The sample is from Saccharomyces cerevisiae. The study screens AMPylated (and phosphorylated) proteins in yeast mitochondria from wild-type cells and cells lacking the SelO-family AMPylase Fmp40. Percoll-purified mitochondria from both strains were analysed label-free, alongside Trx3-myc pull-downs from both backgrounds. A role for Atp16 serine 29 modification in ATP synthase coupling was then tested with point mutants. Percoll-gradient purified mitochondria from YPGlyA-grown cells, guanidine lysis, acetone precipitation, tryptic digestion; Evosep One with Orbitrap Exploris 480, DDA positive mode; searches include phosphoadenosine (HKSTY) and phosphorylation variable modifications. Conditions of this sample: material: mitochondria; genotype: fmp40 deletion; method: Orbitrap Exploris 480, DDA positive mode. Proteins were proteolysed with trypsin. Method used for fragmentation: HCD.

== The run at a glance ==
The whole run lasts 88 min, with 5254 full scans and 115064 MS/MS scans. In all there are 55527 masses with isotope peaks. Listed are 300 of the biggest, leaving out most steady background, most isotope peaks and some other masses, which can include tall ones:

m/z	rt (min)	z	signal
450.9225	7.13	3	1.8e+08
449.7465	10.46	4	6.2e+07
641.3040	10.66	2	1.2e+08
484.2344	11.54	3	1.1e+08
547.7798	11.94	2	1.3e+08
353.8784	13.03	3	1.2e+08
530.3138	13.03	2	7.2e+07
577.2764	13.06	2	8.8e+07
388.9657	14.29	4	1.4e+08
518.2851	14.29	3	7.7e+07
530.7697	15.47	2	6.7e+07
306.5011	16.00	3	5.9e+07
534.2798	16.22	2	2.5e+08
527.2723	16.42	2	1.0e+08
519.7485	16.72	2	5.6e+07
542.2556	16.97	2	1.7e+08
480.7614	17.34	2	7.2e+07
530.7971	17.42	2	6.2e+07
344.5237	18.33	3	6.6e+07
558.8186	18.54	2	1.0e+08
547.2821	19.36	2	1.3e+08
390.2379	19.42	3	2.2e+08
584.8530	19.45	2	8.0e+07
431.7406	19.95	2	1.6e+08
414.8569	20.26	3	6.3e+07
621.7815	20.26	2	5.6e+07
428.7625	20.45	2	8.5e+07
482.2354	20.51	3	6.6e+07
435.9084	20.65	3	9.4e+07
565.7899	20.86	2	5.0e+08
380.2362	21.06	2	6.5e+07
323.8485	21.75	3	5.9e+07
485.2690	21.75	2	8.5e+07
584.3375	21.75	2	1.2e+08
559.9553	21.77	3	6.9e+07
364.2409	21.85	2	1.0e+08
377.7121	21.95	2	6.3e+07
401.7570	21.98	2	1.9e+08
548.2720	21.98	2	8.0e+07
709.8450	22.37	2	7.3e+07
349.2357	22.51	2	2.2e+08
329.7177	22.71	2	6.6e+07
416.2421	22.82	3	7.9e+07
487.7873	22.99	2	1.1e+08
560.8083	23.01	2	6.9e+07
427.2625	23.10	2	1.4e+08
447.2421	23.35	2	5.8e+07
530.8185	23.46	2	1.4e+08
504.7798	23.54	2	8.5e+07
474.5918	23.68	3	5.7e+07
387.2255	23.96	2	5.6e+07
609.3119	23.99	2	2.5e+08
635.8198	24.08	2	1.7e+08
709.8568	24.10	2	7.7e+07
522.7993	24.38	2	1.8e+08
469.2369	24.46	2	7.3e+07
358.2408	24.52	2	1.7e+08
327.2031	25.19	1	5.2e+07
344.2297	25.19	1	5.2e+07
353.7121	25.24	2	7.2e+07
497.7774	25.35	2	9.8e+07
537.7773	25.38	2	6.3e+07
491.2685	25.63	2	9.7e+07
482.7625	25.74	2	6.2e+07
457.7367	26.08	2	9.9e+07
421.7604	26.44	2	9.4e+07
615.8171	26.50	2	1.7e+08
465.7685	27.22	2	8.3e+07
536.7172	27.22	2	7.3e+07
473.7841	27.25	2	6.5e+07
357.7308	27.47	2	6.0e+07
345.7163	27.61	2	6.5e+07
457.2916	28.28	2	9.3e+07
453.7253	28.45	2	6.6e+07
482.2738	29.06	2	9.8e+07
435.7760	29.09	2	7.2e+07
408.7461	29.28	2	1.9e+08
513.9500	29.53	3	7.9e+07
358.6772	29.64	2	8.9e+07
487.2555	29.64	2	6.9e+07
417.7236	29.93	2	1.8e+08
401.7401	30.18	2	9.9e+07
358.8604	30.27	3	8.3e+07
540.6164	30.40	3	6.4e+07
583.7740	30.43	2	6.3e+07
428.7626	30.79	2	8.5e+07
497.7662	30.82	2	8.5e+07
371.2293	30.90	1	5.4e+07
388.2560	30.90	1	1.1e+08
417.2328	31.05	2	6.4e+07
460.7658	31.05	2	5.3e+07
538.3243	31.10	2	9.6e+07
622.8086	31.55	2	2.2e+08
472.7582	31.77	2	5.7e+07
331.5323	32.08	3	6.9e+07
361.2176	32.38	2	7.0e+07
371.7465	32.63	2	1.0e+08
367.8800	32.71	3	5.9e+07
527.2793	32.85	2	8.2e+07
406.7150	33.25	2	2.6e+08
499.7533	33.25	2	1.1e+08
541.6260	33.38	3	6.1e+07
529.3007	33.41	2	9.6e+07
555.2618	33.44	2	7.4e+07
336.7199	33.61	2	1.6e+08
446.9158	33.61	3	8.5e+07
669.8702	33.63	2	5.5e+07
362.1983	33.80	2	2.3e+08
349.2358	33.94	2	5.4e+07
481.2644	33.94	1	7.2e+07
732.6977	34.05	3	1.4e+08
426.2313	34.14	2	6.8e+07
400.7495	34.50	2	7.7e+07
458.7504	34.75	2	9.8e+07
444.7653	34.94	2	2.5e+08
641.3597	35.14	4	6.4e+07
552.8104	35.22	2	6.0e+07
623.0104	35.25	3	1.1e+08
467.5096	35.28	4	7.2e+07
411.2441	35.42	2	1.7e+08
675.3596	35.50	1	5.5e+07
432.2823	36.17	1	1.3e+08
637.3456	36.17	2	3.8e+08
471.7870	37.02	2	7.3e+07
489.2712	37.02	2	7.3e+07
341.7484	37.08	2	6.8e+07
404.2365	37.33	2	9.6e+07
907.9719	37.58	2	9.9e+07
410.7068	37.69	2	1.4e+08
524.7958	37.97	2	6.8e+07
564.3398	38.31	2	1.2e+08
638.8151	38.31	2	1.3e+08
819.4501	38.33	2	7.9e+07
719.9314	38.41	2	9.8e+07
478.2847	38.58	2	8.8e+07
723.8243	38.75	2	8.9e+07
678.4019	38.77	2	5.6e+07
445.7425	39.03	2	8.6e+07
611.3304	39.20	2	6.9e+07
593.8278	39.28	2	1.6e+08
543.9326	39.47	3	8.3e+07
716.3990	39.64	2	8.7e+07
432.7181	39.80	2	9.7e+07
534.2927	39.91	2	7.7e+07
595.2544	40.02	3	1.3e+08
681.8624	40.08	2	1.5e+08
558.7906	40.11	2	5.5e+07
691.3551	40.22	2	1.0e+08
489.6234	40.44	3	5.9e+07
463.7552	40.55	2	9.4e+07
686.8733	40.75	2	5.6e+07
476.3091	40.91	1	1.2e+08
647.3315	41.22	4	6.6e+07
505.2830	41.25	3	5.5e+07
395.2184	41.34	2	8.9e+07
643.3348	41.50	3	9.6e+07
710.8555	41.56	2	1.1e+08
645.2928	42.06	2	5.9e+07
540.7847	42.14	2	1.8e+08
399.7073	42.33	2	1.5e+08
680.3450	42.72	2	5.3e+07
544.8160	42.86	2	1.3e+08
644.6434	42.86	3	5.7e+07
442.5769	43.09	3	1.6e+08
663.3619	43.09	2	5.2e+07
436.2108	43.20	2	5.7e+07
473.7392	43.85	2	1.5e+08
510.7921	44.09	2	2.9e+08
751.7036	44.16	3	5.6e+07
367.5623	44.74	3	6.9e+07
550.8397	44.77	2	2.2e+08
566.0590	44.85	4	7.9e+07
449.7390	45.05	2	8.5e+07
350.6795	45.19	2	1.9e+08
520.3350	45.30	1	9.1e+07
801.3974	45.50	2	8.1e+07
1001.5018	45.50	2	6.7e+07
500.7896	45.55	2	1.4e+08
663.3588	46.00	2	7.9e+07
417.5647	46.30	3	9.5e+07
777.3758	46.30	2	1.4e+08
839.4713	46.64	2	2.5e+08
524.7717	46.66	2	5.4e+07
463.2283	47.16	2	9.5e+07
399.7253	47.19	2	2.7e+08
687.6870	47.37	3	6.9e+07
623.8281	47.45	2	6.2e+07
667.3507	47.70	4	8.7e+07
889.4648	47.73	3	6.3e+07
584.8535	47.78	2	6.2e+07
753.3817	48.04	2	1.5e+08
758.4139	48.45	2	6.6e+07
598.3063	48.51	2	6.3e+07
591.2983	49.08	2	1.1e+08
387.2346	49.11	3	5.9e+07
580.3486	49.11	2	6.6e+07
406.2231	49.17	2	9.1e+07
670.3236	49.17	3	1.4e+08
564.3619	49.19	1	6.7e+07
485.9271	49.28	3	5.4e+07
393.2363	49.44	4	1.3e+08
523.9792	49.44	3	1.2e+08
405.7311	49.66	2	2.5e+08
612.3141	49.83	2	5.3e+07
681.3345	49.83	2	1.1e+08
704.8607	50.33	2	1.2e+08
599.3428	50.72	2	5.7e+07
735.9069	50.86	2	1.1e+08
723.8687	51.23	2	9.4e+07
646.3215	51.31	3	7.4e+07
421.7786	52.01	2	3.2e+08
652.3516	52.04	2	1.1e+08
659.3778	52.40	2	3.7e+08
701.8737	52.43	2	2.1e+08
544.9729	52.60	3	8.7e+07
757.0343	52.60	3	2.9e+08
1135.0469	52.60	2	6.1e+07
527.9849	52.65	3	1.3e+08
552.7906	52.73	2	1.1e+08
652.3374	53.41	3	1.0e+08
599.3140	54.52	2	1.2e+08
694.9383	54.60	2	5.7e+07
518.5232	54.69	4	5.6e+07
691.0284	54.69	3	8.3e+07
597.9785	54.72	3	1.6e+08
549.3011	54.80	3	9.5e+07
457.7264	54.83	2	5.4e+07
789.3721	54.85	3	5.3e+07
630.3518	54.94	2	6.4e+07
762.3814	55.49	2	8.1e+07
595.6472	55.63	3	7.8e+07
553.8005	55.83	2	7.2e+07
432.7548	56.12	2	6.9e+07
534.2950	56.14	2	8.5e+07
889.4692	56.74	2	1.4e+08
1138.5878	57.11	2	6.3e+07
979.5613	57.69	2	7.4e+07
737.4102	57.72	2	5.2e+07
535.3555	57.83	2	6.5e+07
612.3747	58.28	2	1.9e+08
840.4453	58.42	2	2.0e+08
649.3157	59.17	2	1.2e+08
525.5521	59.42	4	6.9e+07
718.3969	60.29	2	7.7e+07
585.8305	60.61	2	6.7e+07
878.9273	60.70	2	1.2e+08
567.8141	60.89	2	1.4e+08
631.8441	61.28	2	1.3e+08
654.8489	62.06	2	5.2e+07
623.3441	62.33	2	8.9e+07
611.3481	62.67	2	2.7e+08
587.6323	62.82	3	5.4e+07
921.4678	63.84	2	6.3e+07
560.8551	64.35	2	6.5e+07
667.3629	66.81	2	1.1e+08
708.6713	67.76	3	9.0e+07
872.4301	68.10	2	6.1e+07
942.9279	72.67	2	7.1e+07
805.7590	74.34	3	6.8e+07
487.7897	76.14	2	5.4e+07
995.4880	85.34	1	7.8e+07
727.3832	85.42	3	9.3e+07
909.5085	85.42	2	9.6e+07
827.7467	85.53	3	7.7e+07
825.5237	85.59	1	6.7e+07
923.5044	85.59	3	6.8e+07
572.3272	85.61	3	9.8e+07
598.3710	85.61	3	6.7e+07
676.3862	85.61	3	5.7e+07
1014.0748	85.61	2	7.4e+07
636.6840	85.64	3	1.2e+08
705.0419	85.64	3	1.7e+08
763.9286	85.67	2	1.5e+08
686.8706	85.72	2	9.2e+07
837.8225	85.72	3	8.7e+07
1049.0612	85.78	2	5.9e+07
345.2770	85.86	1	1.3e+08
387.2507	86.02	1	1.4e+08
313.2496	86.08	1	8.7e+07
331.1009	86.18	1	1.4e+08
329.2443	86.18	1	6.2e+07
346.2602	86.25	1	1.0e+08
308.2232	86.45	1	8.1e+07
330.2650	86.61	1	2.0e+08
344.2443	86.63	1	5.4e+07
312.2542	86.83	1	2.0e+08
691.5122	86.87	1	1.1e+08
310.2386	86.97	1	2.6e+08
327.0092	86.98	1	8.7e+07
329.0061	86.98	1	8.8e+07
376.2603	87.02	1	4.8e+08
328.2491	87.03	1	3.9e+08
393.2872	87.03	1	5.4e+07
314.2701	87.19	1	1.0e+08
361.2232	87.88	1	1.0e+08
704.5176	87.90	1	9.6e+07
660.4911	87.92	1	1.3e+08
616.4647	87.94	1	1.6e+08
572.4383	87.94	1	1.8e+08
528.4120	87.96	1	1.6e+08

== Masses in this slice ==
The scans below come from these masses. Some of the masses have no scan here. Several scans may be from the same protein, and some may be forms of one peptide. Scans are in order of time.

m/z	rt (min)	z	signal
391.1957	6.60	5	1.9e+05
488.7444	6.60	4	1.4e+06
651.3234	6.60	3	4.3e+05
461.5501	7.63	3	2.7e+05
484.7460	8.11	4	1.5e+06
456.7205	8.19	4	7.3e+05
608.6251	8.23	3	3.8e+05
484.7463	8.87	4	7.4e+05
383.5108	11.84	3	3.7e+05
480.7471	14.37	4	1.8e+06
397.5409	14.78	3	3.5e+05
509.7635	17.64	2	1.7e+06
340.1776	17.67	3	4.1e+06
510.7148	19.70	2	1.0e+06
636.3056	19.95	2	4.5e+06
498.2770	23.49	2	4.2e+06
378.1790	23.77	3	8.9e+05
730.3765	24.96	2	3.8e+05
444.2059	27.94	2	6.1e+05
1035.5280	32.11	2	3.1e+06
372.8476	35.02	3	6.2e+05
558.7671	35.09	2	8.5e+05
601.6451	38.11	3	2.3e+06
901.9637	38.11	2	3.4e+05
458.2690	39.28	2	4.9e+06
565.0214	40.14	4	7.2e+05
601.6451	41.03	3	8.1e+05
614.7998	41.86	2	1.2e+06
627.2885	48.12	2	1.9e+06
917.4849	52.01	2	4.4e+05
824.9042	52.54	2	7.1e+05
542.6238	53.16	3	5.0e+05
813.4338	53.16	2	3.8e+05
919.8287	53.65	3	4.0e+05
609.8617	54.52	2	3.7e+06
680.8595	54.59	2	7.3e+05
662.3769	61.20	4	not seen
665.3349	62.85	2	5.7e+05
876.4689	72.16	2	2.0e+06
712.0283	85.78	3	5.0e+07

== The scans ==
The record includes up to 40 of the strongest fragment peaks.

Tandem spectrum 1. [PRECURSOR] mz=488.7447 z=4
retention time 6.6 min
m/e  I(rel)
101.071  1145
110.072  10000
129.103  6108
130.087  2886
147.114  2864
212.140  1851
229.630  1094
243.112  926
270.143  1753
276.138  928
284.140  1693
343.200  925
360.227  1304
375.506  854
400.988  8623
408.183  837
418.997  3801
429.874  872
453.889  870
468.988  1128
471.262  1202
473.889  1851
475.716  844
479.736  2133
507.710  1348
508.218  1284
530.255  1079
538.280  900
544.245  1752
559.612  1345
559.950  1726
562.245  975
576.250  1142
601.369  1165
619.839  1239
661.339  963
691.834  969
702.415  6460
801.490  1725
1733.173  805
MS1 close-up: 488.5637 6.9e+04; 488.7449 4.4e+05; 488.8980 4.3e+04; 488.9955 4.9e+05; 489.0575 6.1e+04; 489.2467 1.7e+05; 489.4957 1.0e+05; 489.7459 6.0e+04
ID: KM[+15.9949]PGHM[+15.9949]GNEHVTIQNVK, 0.99
Protein: Large ribosomal subunit protein uL3m (MRPL9, P31334)
Assigned peaks: 101.07 (imm(Q)), 110.07 (imm(H)), 129.10 (y1-H2O), 130.09 (y1-NH3), 147.11 (y1), 212.14 (b2-CH4SO), 243.11 (int QN), 276.14 (b2), 284.14 (b5 2+), 343.20 (y3-NH3), 360.23 (y3), 471.26 (y4-NH3), 507.71 (b9 2+), 559.61 (y15 3+), 559.95 (y15 3+ 13C), 576.25 (b10 2+), 601.37 (y5), 619.84 (y11 2+), 702.42 (y6), 801.49 (y7)

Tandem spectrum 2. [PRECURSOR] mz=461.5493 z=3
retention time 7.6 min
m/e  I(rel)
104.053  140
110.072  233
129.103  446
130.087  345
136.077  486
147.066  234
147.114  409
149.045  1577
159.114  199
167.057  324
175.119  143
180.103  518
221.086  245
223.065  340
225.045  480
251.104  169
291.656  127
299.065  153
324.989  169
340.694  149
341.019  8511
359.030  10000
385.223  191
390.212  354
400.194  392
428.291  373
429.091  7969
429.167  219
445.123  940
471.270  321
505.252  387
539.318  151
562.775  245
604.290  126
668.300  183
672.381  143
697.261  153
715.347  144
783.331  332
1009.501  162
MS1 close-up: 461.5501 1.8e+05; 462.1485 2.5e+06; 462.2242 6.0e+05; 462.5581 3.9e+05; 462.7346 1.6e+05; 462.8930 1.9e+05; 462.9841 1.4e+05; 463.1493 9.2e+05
ID: RENVTDYDSQR, 0.90
Protein: COX3 mRNA-specific translational activator PET494 (PET494, P07390)
Assigned peaks: 136.08 (imm(Y)), 175.12 (y1), 291.66 (b5-H2O 2+), 390.21 (y3), 400.19 (b3), 668.30 (y5), 715.35 (b6), 783.33 (y6)

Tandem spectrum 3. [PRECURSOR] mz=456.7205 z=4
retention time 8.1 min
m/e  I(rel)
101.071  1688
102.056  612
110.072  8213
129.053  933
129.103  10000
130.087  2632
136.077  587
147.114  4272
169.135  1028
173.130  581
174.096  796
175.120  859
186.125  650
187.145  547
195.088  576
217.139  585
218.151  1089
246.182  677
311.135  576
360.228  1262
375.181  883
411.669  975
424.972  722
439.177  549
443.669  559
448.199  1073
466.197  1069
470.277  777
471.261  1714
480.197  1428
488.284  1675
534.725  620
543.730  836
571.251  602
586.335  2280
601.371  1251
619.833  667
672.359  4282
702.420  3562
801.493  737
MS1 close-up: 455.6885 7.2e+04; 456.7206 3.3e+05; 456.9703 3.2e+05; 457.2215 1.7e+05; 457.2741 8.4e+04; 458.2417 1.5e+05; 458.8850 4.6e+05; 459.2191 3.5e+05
Compared with scan 1, the neutral mass is about 128.10 Da lighter. Recurring here: that scan's y1, y3, y5, y6, y7 and y11 2+. Moved by the same mass, divided by the ion's charge: that scan's b9 2+ to 443.67 (b8 2+ here).
ID: M[+15.9949]PGHM[+15.9949]GNEHVTIQNVK, 0.98
Protein: Large ribosomal subunit protein uL3m (MRPL9, P31334)
Assigned peaks: 101.07 (imm(Q)), 102.06 (imm(E)), 110.07 (imm(H)), 129.10 (y1-H2O), 130.09 (y1-NH3), 147.11 (y1), 195.09 (int GH), 246.18 (y2), 360.23 (y3), 375.18 (b4-CH4SO), 439.18 (b4), 443.67 (b8 2+), 470.28 (y4-H2O), 471.26 (y4-NH3), 488.28 (y4), 601.37 (y5), 619.83 (y11 2+), 702.42 (y6), 801.49 (y7)

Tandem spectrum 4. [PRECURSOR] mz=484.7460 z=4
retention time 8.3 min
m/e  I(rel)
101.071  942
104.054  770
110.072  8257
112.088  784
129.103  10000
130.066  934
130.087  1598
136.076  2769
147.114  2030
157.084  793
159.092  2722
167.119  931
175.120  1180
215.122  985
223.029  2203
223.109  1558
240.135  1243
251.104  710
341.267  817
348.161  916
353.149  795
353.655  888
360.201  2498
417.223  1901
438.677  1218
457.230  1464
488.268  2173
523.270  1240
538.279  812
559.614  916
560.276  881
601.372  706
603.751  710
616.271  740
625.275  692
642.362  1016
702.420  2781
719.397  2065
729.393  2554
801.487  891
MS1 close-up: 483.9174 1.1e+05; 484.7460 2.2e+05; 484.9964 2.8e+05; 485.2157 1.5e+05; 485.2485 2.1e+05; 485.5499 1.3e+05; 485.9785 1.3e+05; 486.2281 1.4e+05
Compared with scan 1, this peptide measures about 15.99 Da lighter. The peaks in common include scan 1's y1, y5, y6, y7 and y15 3+.
ID: KMPGHM[+15.9949]GNEHVTIQNVK, 0.60; or KM[+15.9949]PGHMGNEHVTIQNVK, 0.25
Protein: Large ribosomal subunit protein uL3m (MRPL9, P31334)
Assigned peaks for the first candidate: 101.07 (imm(Q)), 104.05 (imm(M)), 110.07 (imm(H)), 129.10 (y1-H2O), 130.09 (y1-NH3), 147.11 (y1), 559.61 (y15 3+), 601.37 (y5), 702.42 (y6), 801.49 (y7)

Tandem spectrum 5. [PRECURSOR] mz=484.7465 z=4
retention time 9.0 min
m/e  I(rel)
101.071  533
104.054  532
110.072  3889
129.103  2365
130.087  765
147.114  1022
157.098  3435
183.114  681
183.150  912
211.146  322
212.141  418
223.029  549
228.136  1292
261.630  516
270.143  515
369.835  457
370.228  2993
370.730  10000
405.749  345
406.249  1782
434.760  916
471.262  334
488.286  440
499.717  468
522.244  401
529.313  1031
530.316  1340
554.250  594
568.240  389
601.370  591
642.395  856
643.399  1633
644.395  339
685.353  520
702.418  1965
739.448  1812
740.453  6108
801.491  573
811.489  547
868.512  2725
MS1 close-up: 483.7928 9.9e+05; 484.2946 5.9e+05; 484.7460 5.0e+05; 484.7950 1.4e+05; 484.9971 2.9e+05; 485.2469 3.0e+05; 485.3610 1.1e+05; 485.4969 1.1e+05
Compared with scan 1, this peptide measures about 15.99 Da lighter. The peaks in common include that scan's y1, y5, y6 and y7. Shifted by that mass, divided by the ion's charge: that scan's b9 2+ to 499.72, b10 2+ to 568.24.
ID: KM[+15.9949]PGHMGNEHVTIQNVK, 0.80; or KMPGHM[+15.9949]GNEHVTIQNVK, 0.10
Protein: Large ribosomal subunit protein uL3m (MRPL9, P31334)
Assigned peaks for the first candidate: 101.07 (imm(Q)), 104.05 (imm(M)), 110.07 (imm(H)), 129.10 (y1-H2O), 130.09 (y1-NH3), 147.11 (y1), 212.14 (b2-CH4SO), 471.26 (y4-NH3), 488.29 (y4), 499.72 (b9 2+), 568.24 (b10 2+), 601.37 (y5), 685.35 (y12 2+), 702.42 (y6), 801.49 (y7)

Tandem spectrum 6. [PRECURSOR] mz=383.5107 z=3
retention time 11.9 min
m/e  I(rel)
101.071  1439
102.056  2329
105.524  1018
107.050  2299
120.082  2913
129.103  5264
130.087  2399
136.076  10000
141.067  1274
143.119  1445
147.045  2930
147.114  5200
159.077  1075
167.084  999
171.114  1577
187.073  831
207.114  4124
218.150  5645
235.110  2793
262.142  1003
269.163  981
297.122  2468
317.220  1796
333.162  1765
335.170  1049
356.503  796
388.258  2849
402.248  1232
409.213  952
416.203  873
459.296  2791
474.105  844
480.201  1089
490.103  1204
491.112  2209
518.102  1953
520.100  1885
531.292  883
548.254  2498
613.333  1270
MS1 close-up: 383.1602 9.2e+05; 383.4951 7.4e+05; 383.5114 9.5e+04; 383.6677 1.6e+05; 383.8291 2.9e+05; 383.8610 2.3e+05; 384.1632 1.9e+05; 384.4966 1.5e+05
ID: KGM[+15.9949]M[+15.9949]PYFDK, 0.99
Protein: Large ribosomal subunit protein uL3m (MRPL9, P31334)
Assigned peaks: 120.08 (imm(F)), 129.10 (y1-H2O), 130.09 (y1-NH3), 136.08 (imm(Y)), 147.11 (y1), 167.08 (b3 2+), 262.14 (y2), 269.16 (b3-CH4SO), 333.16 (b3), 335.17 (y5 2+), 409.21 (y3), 416.20 (b4-CH4SO), 480.20 (b4)

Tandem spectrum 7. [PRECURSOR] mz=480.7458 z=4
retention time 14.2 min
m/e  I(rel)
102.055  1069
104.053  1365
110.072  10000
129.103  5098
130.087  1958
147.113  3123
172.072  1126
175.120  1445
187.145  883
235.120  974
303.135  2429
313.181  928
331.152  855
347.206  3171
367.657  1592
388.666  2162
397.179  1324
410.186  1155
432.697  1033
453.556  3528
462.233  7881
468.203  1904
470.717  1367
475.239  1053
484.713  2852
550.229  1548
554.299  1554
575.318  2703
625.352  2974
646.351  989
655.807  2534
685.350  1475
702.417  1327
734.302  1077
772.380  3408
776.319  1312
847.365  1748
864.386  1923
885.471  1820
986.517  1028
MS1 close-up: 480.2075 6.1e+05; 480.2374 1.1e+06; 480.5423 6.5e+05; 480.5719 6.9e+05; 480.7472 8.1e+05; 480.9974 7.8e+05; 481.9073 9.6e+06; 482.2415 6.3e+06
ID: KMPGHMGNEHVTIQNVK, 0.60
Protein: Large ribosomal subunit protein uL3m (MRPL9, P31334), if the peptide is right
Assigned peaks: 102.06 (imm(E)), 104.05 (imm(M)), 110.07 (imm(H)), 129.10 (y1-H2O), 130.09 (y1-NH3), 147.11 (y1), 685.35 (y12 2+), 702.42 (y6)

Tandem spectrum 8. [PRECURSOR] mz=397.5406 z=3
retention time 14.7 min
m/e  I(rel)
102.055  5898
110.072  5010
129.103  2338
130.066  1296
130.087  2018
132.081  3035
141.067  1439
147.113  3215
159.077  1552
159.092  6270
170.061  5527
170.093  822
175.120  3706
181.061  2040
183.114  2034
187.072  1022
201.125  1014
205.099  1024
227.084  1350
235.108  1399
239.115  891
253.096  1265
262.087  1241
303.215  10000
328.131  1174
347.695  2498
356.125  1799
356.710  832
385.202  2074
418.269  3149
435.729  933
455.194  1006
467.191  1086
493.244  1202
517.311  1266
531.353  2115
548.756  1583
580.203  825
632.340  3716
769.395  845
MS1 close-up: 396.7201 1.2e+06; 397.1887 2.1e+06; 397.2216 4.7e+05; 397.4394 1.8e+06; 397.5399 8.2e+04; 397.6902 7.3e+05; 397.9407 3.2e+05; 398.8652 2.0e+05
ID: NDILDTESRK, 0.60
Protein: Putative mitochondrial translation system component PET127 (PET127, P32606), if the peptide is right
Assigned peaks: 102.06 (imm(E)), 129.10 (y1-H2O), 130.09 (y1-NH3), 147.11 (y1), 303.22 (y2)

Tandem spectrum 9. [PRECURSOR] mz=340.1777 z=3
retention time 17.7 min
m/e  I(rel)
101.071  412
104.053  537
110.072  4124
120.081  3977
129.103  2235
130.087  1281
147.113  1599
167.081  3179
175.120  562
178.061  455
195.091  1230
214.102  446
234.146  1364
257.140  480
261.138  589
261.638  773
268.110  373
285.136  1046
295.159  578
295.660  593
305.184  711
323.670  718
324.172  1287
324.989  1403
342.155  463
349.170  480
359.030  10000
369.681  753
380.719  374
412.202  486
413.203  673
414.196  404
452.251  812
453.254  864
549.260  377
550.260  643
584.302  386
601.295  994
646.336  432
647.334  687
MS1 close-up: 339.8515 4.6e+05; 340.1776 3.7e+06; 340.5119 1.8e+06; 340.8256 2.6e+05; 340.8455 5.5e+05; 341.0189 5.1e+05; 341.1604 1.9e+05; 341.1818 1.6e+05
ID: QMLGHFASK, 0.99
Protein: Large ribosomal subunit protein uL3m (MRPL9, P31334)
Assigned peaks: 101.07 (a1), 104.05 (imm(M)), 110.07 (imm(H)), 120.08 (imm(F)), 129.10 (y1-H2O), 130.09 (y1-NH3), 147.11 (y1), 234.15 (y2), 295.16 (y5 2+), 305.18 (y3), 323.67 (y6 2+), 342.16 (int GHF), 412.20 (b4-H2O), 452.25 (y4), 549.26 (b5-H2O), 646.34 (y6)

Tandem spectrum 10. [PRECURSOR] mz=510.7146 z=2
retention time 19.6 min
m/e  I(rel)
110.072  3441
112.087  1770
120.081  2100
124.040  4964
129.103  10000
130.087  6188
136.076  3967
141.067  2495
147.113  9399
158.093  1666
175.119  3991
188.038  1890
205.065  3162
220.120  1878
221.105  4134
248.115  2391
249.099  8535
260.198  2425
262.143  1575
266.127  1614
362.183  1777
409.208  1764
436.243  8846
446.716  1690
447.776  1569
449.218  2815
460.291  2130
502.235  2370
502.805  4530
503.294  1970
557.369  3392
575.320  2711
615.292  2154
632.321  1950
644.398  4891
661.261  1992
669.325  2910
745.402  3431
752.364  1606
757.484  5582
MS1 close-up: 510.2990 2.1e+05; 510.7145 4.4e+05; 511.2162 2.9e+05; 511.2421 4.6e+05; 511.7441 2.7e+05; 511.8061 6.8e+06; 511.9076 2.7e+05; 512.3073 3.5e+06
Relative to scan 6, this peptide measures about 128.10 Da lighter. The peaks in common include scan 6's y1, y2 and y3. Moved by the same mass: that scan's b3 to 205.07 (b2 here).
ID: GM[+15.9949]M[+15.9949]PYFDK, 0.99
Protein: Large ribosomal subunit protein uL3m (MRPL9, P31334)
Assigned peaks: 120.08 (imm(F)), 129.10 (y1-H2O), 130.09 (y1-NH3), 136.08 (imm(Y)), 141.07 (b2-CH4SO), 147.11 (y1), 205.07 (b2), 262.14 (y2), 409.21 (y3), 669.33 (y5), 752.36 (y6-CH4SO)

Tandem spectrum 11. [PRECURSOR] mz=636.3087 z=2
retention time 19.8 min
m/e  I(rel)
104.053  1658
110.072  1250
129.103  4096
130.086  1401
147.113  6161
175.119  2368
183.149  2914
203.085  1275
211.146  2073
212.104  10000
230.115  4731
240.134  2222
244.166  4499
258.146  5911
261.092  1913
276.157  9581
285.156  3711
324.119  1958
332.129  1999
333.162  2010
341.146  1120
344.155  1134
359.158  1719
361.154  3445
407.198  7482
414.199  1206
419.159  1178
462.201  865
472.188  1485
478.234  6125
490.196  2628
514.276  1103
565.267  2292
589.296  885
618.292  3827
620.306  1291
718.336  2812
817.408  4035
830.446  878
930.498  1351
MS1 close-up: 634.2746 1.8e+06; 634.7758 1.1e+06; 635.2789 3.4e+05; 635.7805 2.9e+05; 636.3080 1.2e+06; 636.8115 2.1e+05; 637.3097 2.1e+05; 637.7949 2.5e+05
ID: EDPLVEEQNAK, 0.90
Protein: COX3 mRNA-specific translational activator PET494 (PET494, P07390)
Assigned peaks: 129.10 (y1-H2O), 130.09 (y1-NH3), 147.11 (y1), 324.12 (b3-H2O), 514.28 (y9 2+), 589.30 (y5), 718.34 (y6), 817.41 (y7), 930.50 (y8)

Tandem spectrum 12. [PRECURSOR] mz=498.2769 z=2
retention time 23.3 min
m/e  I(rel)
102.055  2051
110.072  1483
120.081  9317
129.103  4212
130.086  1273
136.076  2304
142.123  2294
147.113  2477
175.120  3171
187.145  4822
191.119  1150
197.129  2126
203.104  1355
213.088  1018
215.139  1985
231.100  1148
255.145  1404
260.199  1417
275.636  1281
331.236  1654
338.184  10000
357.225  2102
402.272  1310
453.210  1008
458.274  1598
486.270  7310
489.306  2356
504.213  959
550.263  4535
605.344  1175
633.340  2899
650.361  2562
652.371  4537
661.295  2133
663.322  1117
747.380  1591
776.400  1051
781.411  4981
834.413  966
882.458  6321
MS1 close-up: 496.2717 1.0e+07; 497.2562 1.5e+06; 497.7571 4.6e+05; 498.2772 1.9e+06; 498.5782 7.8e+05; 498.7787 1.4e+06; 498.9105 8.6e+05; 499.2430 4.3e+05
ID: ITEYSAALK, 0.99
Protein: Serine--tRNA ligase, mitochondrial (DIA4, P38705)
Assigned peaks: 102.06 (imm(E)), 129.10 (y1-H2O), 130.09 (y1-NH3), 136.08 (imm(Y)), 147.11 (y1), 187.15 (a2), 197.13 (b2-H2O), 215.14 (b2), 260.20 (y2), 331.24 (y3), 402.27 (y4), 489.31 (y5), 652.37 (y6), 781.41 (y7), 882.46 (y8)

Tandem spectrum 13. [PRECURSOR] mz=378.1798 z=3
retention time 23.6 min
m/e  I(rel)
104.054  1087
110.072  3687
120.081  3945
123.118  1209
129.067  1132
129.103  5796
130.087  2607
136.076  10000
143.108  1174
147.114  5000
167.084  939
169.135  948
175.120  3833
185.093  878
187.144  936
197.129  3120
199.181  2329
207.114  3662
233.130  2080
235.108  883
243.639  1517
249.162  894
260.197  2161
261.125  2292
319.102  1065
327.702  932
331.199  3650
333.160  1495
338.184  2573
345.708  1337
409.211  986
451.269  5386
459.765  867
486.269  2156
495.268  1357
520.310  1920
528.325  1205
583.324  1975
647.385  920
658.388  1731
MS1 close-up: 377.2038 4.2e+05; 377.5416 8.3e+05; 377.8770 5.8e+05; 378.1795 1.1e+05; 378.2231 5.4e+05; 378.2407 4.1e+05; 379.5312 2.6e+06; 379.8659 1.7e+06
Relative to scan 6, this peptide measures about 15.99 Da lighter. Shared peaks include scan 6's b3, b3 2+, y1 and y3.
ID: KGM[+15.9949]MPYFDK, 0.85; or KGMM[+15.9949]PYFDK, 0.05
Protein: Large ribosomal subunit protein uL3m (MRPL9, P31334)
Assigned peaks for the first candidate: 104.05 (imm(M)), 120.08 (imm(F)), 129.10 (y1-H2O), 130.09 (y1-NH3), 136.08 (imm(Y)), 147.11 (y1), 167.08 (b3 2+), 333.16 (b3), 409.21 (y3)

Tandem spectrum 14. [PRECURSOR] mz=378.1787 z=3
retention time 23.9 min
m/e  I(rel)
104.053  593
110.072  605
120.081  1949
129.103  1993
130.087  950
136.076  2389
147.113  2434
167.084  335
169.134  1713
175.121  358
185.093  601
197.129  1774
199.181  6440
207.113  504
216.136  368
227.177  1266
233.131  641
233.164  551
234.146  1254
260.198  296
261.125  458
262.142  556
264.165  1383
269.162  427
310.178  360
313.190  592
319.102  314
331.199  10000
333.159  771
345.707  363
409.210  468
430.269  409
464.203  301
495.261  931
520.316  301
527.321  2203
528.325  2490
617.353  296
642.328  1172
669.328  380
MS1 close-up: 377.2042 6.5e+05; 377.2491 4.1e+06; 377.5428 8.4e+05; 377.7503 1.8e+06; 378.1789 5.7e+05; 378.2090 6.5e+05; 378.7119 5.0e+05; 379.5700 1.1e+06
Same precursor as scan 13 and at about the same time. Shared peaks include scan 13's b3, b3 2+, y1 and y3.
ID: KGM[+15.9949]MPYFDK, 0.95
Protein: Large ribosomal subunit protein uL3m (MRPL9, P31334)
Assigned peaks: 104.05 (imm(M)), 120.08 (imm(F)), 129.10 (y1-H2O), 130.09 (y1-NH3), 136.08 (imm(Y)), 147.11 (y1), 167.08 (b3 2+), 262.14 (y2), 269.16 (b3-CH4SO), 333.16 (b3), 409.21 (y3), 464.20 (b4), 669.33 (y5)

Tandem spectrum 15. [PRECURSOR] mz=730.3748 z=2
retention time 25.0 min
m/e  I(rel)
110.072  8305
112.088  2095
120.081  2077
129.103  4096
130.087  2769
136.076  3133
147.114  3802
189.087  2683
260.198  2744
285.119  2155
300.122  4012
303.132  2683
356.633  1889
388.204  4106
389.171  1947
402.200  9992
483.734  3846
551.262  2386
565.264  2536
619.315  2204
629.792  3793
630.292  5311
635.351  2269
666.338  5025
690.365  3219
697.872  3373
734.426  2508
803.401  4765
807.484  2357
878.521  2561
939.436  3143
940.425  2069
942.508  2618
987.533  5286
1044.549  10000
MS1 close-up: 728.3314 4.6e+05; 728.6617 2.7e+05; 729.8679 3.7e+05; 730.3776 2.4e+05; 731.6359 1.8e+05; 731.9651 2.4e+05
ID: TSEAQAHVDIM[+15.9949]LK as its M+1 isotope, 0.99
Protein: Serine--tRNA ligase, mitochondrial (DIA4, P38705)
Assigned peaks: 110.07 (imm(H)), 129.10 (y1-H2O), 130.09 (y1-NH3), 147.11 (y1), 189.09 (b2), 260.20 (y2), 300.12 (b3-H2O), 389.17 (b4), 635.35 (y5), 697.87 (parent-CH4SO 2+), 734.43 (y6), 878.52 (y8-CH4SO), 939.44 (b9), 942.51 (y8)

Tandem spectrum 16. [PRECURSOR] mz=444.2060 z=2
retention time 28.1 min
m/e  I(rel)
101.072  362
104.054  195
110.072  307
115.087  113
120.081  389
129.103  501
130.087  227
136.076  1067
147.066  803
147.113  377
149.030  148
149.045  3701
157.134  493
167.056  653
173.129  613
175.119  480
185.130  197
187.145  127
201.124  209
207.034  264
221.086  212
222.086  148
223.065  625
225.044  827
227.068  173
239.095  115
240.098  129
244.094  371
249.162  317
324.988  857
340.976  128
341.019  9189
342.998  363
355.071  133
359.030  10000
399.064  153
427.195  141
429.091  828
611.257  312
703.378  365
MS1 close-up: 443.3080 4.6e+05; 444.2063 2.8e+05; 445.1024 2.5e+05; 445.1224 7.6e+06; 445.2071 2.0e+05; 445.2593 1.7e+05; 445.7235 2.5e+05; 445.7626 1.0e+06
ID: YISDMMK, 0.85
Protein: Putative mitochondrial translation system component PET127 (PET127, P32606)
Assigned peaks: 104.05 (imm(M)), 129.10 (y1-H2O), 130.09 (y1-NH3), 136.08 (imm(Y)), 147.11 (y1), 249.16 (a2), 611.26 (y5)

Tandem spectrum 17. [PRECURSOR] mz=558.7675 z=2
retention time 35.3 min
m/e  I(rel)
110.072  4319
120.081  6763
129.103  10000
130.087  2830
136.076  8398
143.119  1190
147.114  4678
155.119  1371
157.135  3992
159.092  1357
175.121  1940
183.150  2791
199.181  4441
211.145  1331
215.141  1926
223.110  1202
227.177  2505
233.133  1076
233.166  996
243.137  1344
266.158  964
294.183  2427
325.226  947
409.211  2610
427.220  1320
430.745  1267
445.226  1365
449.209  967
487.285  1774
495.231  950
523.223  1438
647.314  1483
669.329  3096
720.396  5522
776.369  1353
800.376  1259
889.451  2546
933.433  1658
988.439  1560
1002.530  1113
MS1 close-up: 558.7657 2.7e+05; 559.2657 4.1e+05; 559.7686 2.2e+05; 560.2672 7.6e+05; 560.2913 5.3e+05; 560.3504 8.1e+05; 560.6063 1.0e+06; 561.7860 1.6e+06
Relative to scan 14, this peptide measures about 15.99 Da lighter. Recurring here: that scan's y1, y3 and y5.
ID: KGMMPYFDK, 0.99
Protein: Large ribosomal subunit protein uL3m (MRPL9, P31334)
Assigned peaks: 120.08 (imm(F)), 129.10 (y1-H2O), 130.09 (y1-NH3), 136.08 (imm(Y)), 147.11 (y1), 409.21 (y3), 523.22 (int PYFD), 669.33 (y5), 800.38 (y6), 988.44 (y8)

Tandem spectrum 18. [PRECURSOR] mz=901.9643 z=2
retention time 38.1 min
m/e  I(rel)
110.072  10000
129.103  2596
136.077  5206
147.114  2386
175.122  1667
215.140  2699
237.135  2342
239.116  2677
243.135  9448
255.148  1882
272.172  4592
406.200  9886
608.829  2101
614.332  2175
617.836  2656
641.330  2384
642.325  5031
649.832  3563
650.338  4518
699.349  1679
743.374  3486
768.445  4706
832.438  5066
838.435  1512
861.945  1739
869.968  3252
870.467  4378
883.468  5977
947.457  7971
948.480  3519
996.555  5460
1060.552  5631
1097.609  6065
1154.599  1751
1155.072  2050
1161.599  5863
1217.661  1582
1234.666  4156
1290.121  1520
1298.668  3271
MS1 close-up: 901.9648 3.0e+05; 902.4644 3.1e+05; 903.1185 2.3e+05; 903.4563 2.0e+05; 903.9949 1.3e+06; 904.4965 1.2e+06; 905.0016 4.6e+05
ID: LEYVHTLN[+0.9840]GTAM[+15.9949]AIPR, 0.99
Protein: Serine--tRNA ligase, mitochondrial (DIA4, P38705)
Assigned peaks: 110.07 (imm(H)), 136.08 (imm(Y)), 175.12 (y1), 215.14 (a2), 237.14 (int VH), 239.12 (int HT), 243.14 (b2), 255.15 (y2-NH3), 272.17 (y2), 406.20 (b3), 614.33 (a5), 617.84 (y12-CH4SO 2+), 642.33 (b5), 649.83 (y12 2+), 650.34 (y12 2+ 13C), 743.37 (b6), 768.45 (y8-CH4SO), 832.44 (y8), 869.97 (parent-CH4SO 2+), 870.47 (parent-CH4SO 2+ 13C), 883.47 (y9-CH4SO), 947.46 (y9), 996.56 (y10-CH4SO), 1060.55 (y10), 1161.60 (y11), 1234.67 (y12-CH4SO), 1298.67 (y12)

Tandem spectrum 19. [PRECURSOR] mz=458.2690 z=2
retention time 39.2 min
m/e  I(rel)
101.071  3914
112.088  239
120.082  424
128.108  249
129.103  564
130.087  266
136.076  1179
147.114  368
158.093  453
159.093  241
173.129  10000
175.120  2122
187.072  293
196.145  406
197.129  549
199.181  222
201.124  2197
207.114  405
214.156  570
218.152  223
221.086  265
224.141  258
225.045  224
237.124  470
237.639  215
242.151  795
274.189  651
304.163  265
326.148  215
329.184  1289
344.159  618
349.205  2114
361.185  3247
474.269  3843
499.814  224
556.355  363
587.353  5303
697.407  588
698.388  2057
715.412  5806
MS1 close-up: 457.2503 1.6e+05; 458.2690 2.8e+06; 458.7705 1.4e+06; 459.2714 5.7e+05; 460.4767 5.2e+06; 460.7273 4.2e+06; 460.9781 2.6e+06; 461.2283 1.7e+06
ID: SLQLLGER, 0.99
Protein: Serine--tRNA ligase, mitochondrial (DIA4, P38705)
Assigned peaks: 101.07 (imm(Q)), 112.09 (imm(R-NH3)), 158.09 (y1-NH3), 173.13 (a2), 175.12 (y1), 187.07 (int GE), 201.12 (b2), 214.16 (int LQ-CO), 237.64 (y4 2+), 242.15 (int LQ), 304.16 (y2), 329.18 (b3), 344.16 (y3-NH3), 349.21 (y6-H2O 2+), 361.19 (y3), 474.27 (y4), 587.35 (y5), 697.41 (y6-H2O), 698.39 (y6-NH3), 715.41 (y6)

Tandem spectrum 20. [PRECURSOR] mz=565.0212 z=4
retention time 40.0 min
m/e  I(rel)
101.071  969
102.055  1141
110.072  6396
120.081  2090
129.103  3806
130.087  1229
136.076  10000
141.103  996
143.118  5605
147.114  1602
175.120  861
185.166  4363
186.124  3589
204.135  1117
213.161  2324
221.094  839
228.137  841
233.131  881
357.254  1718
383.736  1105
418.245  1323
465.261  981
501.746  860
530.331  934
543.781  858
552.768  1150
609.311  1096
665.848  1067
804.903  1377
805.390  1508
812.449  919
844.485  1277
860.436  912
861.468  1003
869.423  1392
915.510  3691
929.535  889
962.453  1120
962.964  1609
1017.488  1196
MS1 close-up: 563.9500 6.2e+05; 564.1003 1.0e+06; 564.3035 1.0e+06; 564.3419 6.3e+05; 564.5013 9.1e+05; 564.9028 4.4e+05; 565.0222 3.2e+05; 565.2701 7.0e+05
ID: GIYGEEDYILHYDRDDRK, 0.90
Protein: Putative mitochondrial translation system component PET127 (PET127, P32606)
Assigned peaks: 102.06 (imm(E)), 110.07 (imm(H)), 129.10 (y1-H2O), 130.09 (y1-NH3), 136.08 (imm(Y)), 143.12 (a2), 147.11 (y1), 221.09 (int YG), 418.25 (y3), 552.77 (y8 2+), 609.31 (y9 2+), 665.85 (y10 2+), 804.90 (y12 2+), 869.42 (y13 2+), 962.45 (y15 2+)

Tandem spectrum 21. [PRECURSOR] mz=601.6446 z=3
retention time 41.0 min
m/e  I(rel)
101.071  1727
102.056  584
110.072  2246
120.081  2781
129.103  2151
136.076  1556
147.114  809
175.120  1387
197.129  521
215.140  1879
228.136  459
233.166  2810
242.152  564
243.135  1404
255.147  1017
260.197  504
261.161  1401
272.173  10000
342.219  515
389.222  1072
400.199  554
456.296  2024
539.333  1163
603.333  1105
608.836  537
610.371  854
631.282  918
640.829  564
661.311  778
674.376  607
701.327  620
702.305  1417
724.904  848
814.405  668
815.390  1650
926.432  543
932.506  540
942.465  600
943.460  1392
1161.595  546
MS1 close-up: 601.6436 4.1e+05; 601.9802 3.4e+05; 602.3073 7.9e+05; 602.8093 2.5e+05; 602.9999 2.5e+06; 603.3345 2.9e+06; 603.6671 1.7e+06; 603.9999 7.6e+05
Same neutral mass as scan 18, in a different charge state, but 3 min later. Shared peaks include that scan's b2, y1, y2 and y11.
ID: LEYVHTLN[+0.9840]GTAM[+15.9949]AIPR, 0.75
Protein: Serine--tRNA ligase, mitochondrial (DIA4, P38705), if the peptide is right
Assigned peaks: 102.06 (imm(E)), 110.07 (imm(H)), 136.08 (imm(Y)), 175.12 (y1), 215.14 (a2), 243.14 (b2), 255.15 (y2-NH3), 272.17 (y2), 400.20 (int YVH), 456.30 (y4), 539.33 (y5-CH4SO), 603.33 (y5), 610.37 (y6-CH4SO), 640.83 (y12-H2O 2+), 674.38 (y6), 701.33 (b13-NH3 2+), 1161.60 (y11)

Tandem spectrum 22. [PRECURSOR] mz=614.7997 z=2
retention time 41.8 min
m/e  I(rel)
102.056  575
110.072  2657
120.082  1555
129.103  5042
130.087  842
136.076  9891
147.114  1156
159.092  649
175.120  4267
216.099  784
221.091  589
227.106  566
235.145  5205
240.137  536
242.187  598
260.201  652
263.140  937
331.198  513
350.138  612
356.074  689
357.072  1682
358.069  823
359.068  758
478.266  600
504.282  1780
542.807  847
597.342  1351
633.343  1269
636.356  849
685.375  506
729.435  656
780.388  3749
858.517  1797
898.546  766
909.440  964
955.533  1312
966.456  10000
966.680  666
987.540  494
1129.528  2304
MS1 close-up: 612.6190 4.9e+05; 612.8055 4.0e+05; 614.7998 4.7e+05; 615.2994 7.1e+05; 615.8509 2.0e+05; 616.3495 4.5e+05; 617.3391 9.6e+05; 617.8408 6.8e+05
ID: VYGEFESLER, 0.99
Protein: Putative mitochondrial translation system component PET127 (PET127, P32606)
Assigned peaks: 102.06 (imm(E)), 120.08 (imm(F)), 136.08 (imm(Y)), 175.12 (y1), 221.09 (int YG), 235.15 (a2), 263.14 (b2), 350.14 (int YGE), 504.28 (y4), 780.39 (y6), 909.44 (y7), 966.46 (y8), 1129.53 (y9)

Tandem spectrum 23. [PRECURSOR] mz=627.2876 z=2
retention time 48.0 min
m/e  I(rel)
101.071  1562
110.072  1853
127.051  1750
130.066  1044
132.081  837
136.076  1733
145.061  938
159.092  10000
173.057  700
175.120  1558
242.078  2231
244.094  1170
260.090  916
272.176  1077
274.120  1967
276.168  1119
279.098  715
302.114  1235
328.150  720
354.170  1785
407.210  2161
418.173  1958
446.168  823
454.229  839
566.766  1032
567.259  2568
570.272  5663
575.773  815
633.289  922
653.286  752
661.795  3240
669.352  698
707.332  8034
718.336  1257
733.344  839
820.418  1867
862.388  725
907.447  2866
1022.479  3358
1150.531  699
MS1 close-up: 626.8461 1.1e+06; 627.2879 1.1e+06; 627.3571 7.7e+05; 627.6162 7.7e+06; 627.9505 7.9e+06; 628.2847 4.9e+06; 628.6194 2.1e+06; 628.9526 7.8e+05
ID: YDIEAWM[+15.9949]PGR, 0.90
Protein: Serine--tRNA ligase, mitochondrial (DIA4, P38705)
Assigned peaks: 136.08 (imm(Y)), 159.09 (imm(W)), 175.12 (y1), 279.10 (b2), 302.11 (int M[+15.9949]PG), 733.34 (y6), 862.39 (y7)

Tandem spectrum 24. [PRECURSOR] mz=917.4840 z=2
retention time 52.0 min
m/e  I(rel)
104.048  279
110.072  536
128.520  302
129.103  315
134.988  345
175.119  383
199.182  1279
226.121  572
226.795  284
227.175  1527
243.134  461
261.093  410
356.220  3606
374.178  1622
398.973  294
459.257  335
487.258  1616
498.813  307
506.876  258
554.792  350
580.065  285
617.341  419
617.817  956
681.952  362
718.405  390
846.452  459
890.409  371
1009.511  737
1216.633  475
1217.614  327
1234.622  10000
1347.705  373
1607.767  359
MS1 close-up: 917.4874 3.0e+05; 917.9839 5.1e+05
ID: IIEMIPQYQTSIQNR, 0.99
Protein: Serine--tRNA ligase, mitochondrial (DIA4, P38705)
Assigned peaks: 175.12 (y1), 199.18 (a2), 226.12 (int PQ), 227.18 (b2), 243.13 (int IE), 261.09 (int EM), 356.22 (b3), 374.18 (int IEM), 487.26 (b4), 617.34 (y5), 617.82 (y10 2+), 846.45 (y7), 1009.51 (y8), 1217.61 (b10), 1234.62 (y10), 1347.71 (y11), 1607.77 (y13)

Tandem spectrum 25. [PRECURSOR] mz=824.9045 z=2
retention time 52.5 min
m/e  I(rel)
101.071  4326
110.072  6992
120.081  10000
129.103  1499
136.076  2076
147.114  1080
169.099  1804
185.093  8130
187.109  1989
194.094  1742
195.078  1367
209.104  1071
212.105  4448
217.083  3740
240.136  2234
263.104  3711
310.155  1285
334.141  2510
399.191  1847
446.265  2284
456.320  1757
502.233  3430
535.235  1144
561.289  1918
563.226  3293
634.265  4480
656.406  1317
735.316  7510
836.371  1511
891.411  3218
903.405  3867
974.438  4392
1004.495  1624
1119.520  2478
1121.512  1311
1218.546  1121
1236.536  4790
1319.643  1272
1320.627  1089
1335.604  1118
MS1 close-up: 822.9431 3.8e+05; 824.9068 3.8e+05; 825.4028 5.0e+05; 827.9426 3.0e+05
ID: SEISLDLGSDAN[+0.9840]GLEK, 0.98
Protein: Small ribosomal subunit protein uS10m (RSM10, Q03201)
Assigned peaks: 129.10 (y1-H2O), 147.11 (y1), 217.08 (b2), 399.19 (b4-H2O), 446.27 (y4), 561.29 (y5), 891.41 (y9), 1004.50 (y10), 1119.52 (y11), 1319.64 (y13)

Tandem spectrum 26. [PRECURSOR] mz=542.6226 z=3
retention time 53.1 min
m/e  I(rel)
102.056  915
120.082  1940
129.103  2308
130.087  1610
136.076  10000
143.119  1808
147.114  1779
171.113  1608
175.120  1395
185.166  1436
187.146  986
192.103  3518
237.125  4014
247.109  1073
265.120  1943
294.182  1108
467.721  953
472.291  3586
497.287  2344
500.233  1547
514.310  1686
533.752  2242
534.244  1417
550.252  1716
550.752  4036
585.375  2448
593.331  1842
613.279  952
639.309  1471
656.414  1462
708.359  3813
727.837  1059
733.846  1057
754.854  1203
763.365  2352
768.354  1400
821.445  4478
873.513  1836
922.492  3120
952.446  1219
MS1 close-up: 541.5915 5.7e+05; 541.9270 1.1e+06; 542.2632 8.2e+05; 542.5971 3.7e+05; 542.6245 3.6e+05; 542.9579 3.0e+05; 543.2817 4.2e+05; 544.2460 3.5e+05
ID: [-17.0265]-QREELETTALSLPR, 0.90
Protein: COX3 mRNA-specific translational activator PET494 (PET494, P07390)
Assigned peaks: 102.06 (imm(E)), 175.12 (y1), 472.29 (y4), 585.38 (y5), 639.31 (b5), 656.41 (y6), 768.35 (b6), 952.45 (b8-H2O)

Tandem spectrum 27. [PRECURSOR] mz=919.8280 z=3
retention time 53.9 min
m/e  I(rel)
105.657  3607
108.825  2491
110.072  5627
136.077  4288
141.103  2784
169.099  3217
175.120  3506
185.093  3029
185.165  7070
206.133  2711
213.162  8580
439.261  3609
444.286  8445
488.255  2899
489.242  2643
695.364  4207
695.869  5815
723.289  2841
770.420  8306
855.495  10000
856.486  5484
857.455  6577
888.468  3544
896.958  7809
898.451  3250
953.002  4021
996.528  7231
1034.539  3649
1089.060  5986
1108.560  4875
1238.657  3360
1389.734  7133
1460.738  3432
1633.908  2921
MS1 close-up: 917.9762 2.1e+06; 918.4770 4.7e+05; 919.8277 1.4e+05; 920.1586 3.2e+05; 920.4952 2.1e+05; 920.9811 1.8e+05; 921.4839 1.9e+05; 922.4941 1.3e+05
ID: LVAPSIANSITTEAPAINHSPELANAR, 0.90
Protein: Large ribosomal subunit protein uL3m (MRPL9, P31334)
Assigned peaks: 110.07 (imm(H)), 141.10 (int AP-CO), 169.10 (int AP), 175.12 (y1), 185.09 (int PS), 185.17 (a2), 213.16 (b2), 489.24 (y9-NH3 2+), 695.36 (y13 2+), 695.87 (y13 2+ 13C), 770.42 (y7), 857.46 (y8), 953.00 (y18 2+), 996.53 (y19 2+), 1034.54 (b21-NH3 2+), 1089.06 (y21 2+), 1108.56 (y10), 1389.73 (y13)

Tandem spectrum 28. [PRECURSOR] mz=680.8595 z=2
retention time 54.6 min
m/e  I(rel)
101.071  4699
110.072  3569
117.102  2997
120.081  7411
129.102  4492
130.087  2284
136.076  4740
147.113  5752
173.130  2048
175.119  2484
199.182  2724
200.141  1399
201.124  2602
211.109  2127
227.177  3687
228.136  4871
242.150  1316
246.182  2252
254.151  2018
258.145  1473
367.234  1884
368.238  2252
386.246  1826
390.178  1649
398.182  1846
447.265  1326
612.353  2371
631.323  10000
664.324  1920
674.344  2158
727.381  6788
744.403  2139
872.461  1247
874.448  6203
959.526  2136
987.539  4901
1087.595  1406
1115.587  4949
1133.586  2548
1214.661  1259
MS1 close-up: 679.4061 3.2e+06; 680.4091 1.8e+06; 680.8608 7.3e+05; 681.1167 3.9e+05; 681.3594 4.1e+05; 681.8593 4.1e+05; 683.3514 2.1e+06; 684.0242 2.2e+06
ID: VQNFQLPNWSK, 0.99
Protein: COX3 mRNA-specific translational activator PET494 (PET494, P07390)
Assigned peaks: 101.07 (imm(Q)), 120.08 (imm(F)), 129.10 (y1-H2O), 130.09 (y1-NH3), 147.11 (y1), 200.14 (a2), 211.11 (b2-NH3), 228.14 (b2), 390.18 (int QNF), 398.18 (int PNW), 631.32 (y5), 727.38 (y6-NH3), 744.40 (y6), 872.46 (y7), 1133.59 (y9)

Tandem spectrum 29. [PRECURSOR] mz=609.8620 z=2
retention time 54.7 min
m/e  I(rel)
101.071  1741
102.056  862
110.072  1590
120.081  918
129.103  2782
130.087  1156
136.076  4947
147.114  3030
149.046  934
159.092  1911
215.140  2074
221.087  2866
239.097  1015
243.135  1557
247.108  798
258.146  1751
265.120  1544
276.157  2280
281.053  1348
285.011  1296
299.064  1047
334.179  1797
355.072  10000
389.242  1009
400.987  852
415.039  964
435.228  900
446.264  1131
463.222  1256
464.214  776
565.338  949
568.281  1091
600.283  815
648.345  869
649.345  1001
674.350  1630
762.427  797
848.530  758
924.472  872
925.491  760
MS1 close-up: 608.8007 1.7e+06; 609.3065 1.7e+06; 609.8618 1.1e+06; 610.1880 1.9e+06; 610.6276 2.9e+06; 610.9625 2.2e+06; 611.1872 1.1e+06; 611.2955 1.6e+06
ID: LEQALVAYALK, 0.99
Protein: Serine--tRNA ligase, mitochondrial (DIA4, P38705)
Assigned peaks: 101.07 (imm(Q)), 102.06 (imm(E)), 129.10 (y1-H2O), 130.09 (y1-NH3), 136.08 (imm(Y)), 147.11 (y1), 215.14 (a2), 243.14 (b2), 334.18 (int VAY), 565.34 (y5), 848.53 (y8)

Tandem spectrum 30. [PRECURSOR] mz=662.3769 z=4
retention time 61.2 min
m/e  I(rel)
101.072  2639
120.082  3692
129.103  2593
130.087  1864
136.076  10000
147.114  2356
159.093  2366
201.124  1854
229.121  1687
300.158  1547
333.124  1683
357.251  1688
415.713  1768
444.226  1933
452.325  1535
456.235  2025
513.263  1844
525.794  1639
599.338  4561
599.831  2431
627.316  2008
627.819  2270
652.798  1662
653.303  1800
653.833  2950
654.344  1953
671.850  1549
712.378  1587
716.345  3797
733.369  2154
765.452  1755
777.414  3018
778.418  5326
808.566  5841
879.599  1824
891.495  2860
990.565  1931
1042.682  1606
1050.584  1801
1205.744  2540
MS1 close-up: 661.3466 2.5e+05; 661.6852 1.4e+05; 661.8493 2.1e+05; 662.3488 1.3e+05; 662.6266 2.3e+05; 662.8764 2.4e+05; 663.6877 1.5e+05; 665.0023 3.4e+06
ID: QSTRPYPVNVEAVYYAPLKLPIK, 0.90
Protein: Small ribosomal subunit protein uS10m (RSM10, Q03201)
Assigned peaks: 101.07 (a1), 129.10 (y1-H2O), 130.09 (y1-NH3), 136.08 (imm(Y)), 147.11 (y1), 201.12 (int VE-CO), 229.12 (int VE), 300.16 (int VEA), 357.25 (y3), 415.71 (b7 2+), 452.33 (y4-H2O), 456.24 (b8-H2O 2+), 513.26 (b9-H2O 2+), 627.32 (b11-H2O 2+), 627.82 (b11-NH3 2+), 671.85 (b12 2+), 712.38 (b13-H2O 2+), 716.35 (b6-NH3), 733.37 (b6), 808.57 (y7), 879.60 (y8), 1042.68 (y9), 1205.74 (y10)

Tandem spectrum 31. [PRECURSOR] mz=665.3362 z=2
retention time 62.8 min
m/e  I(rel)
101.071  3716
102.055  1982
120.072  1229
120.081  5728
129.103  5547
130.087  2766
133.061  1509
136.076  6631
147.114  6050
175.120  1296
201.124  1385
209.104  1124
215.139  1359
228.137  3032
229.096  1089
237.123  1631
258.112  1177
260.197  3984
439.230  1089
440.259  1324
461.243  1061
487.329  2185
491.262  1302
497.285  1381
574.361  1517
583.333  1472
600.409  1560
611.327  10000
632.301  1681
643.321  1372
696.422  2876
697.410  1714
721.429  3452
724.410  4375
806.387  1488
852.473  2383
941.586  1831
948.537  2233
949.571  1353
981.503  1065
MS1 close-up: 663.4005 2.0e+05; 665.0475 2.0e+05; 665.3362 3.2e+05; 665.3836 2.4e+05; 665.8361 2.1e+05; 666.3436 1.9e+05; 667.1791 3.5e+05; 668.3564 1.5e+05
ID: M[+15.9949]SM[+15.9949]NLFSNILK, 0.99
Protein: Putative mitochondrial translation system component PET127 (PET127, P32606)
Assigned peaks: 120.08 (imm(F)), 129.10 (y1-H2O), 130.09 (y1-NH3), 147.11 (y1), 260.20 (y2), 487.33 (y4), 574.36 (y5), 721.43 (y6)

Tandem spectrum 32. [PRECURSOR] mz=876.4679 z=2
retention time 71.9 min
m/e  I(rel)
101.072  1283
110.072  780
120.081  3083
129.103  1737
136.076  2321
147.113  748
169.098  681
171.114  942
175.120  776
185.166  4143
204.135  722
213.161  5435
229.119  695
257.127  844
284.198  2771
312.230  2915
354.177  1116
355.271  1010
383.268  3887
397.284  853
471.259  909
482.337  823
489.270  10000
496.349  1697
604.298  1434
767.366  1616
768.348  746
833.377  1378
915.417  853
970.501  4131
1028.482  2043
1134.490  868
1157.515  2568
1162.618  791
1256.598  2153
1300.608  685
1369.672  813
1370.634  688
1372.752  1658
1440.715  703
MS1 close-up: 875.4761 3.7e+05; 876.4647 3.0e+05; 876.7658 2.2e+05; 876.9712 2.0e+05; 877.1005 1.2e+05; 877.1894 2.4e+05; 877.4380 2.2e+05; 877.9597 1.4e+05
ID: VIVALVENFYDPSTGK, 0.99
Protein: Serine--tRNA ligase, mitochondrial (DIA4, P38705)
Assigned peaks: 120.08 (imm(F)), 129.10 (y1-H2O), 136.08 (imm(Y)), 147.11 (y1), 171.11 (int VA), 185.17 (a2), 204.14 (y2), 213.16 (b2), 229.12 (int VE), 284.20 (int IVA), 312.23 (b3), 355.27 (a4), 383.27 (b4), 397.28 (int IVAL), 471.26 (y5-H2O), 489.27 (y5), 496.35 (b5), 604.30 (y6), 767.37 (y7), 1028.48 (y9), 1157.52 (y10), 1256.60 (y11), 1369.67 (y12), 1440.72 (y13)

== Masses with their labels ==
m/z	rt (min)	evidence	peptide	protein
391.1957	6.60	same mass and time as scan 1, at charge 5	KM[+15.9949]PGHM[+15.9949]GNEHVTIQNVK	MRPL9
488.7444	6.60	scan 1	KM[+15.9949]PGHM[+15.9949]GNEHVTIQNVK	MRPL9
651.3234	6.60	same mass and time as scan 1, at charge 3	KM[+15.9949]PGHM[+15.9949]GNEHVTIQNVK	MRPL9
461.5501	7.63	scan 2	RENVTDYDSQR	PET494
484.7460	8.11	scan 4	KMPGHM[+15.9949]GNEHVTIQNVK (site uncertain)	MRPL9
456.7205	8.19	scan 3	M[+15.9949]PGHM[+15.9949]GNEHVTIQNVK	MRPL9
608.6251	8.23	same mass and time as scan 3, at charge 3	M[+15.9949]PGHM[+15.9949]GNEHVTIQNVK	MRPL9
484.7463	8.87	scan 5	KM[+15.9949]PGHMGNEHVTIQNVK (site uncertain)	MRPL9
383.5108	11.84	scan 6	KGM[+15.9949]M[+15.9949]PYFDK	MRPL9
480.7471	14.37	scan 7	KMPGHMGNEHVTIQNVK (uncertain)	MRPL9, if the peptide is right
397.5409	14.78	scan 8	NDILDTESRK (uncertain)	PET127, if the peptide is right
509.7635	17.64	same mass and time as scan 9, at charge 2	QMLGHFASK	MRPL9
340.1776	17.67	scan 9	QMLGHFASK	MRPL9
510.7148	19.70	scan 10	GM[+15.9949]M[+15.9949]PYFDK	MRPL9
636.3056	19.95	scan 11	EDPLVEEQNAK	PET494
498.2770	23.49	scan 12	ITEYSAALK	DIA4
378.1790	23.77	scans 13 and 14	KGM[+15.9949]MPYFDK	MRPL9
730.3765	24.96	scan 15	TSEAQAHVDIM[+15.9949]LK as its M+1 isotope	DIA4
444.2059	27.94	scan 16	YISDMMK	PET127
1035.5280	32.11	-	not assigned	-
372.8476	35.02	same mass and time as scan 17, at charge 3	KGMMPYFDK	MRPL9
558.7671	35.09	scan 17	KGMMPYFDK	MRPL9
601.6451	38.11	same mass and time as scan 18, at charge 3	LEYVHTLN[+0.9840]GTAM[+15.9949]AIPR	DIA4
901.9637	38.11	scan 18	LEYVHTLN[+0.9840]GTAM[+15.9949]AIPR	DIA4
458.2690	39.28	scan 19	SLQLLGER	DIA4
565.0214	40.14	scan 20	GIYGEEDYILHYDRDDRK	PET127
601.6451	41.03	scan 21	LEYVHTLN[+0.9840]GTAM[+15.9949]AIPR (uncertain)	DIA4, if the peptide is right
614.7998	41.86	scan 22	VYGEFESLER	PET127
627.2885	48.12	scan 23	YDIEAWM[+15.9949]PGR	DIA4
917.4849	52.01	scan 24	IIEMIPQYQTSIQNR	DIA4
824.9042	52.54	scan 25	SEISLDLGSDAN[+0.9840]GLEK	RSM10
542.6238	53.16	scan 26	[-17.0265]-QREELETTALSLPR	PET494
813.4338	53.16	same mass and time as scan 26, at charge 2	[-17.0265]-QREELETTALSLPR	PET494
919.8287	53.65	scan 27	LVAPSIANSITTEAPAINHSPELANAR	MRPL9
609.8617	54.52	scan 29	LEQALVAYALK	DIA4
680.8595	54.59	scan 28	VQNFQLPNWSK	PET494
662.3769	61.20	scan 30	QSTRPYPVNVEAVYYAPLKLPIK	RSM10
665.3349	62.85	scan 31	M[+15.9949]SM[+15.9949]NLFSNILK	PET127
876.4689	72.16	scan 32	VIVALVENFYDPSTGK	DIA4
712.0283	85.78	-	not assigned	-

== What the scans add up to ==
- Scans 1, 3, 4, 5, 6, 9, 10, 13, 14, 17 and 27: 6 peptides of Large ribosomal subunit protein uL3m (MRPL9, P31334). These scans cover residues 26-52, 66-74, 121-129 and 219-235 of its 269 residues. Scan 7 may belong here too.
- Scans 2, 11, 26 and 28: 4 peptides of COX3 mRNA-specific translational activator PET494 (PET494, P07390). These scans cover residues 116-129, 152-162, 180-190 and 264-274 of its 489 residues.
- Scans 12, 15, 18, 19, 23, 24, 29 and 32: 8 peptides of Serine--tRNA ligase, mitochondrial (DIA4, P38705). These scans cover residues 26-40, 51-58, 90-98, 152-164, 191-201, 357-366 and 398-429 of its 446 residues. Scan 21 may belong here too.
- Scans 16, 20, 22 and 31: 4 peptides of Putative mitochondrial translation system component PET127 (PET127, P32606). These scans cover residues 421-430, 501-518, 530-540 and 666-672 of its 800 residues. Scan 8 may belong here too.
- Scans 25 and 30: 2 peptides of Small ribosomal subunit protein uS10m (RSM10, Q03201). These scans cover residues 15-37 and 146-161 of its 203 residues.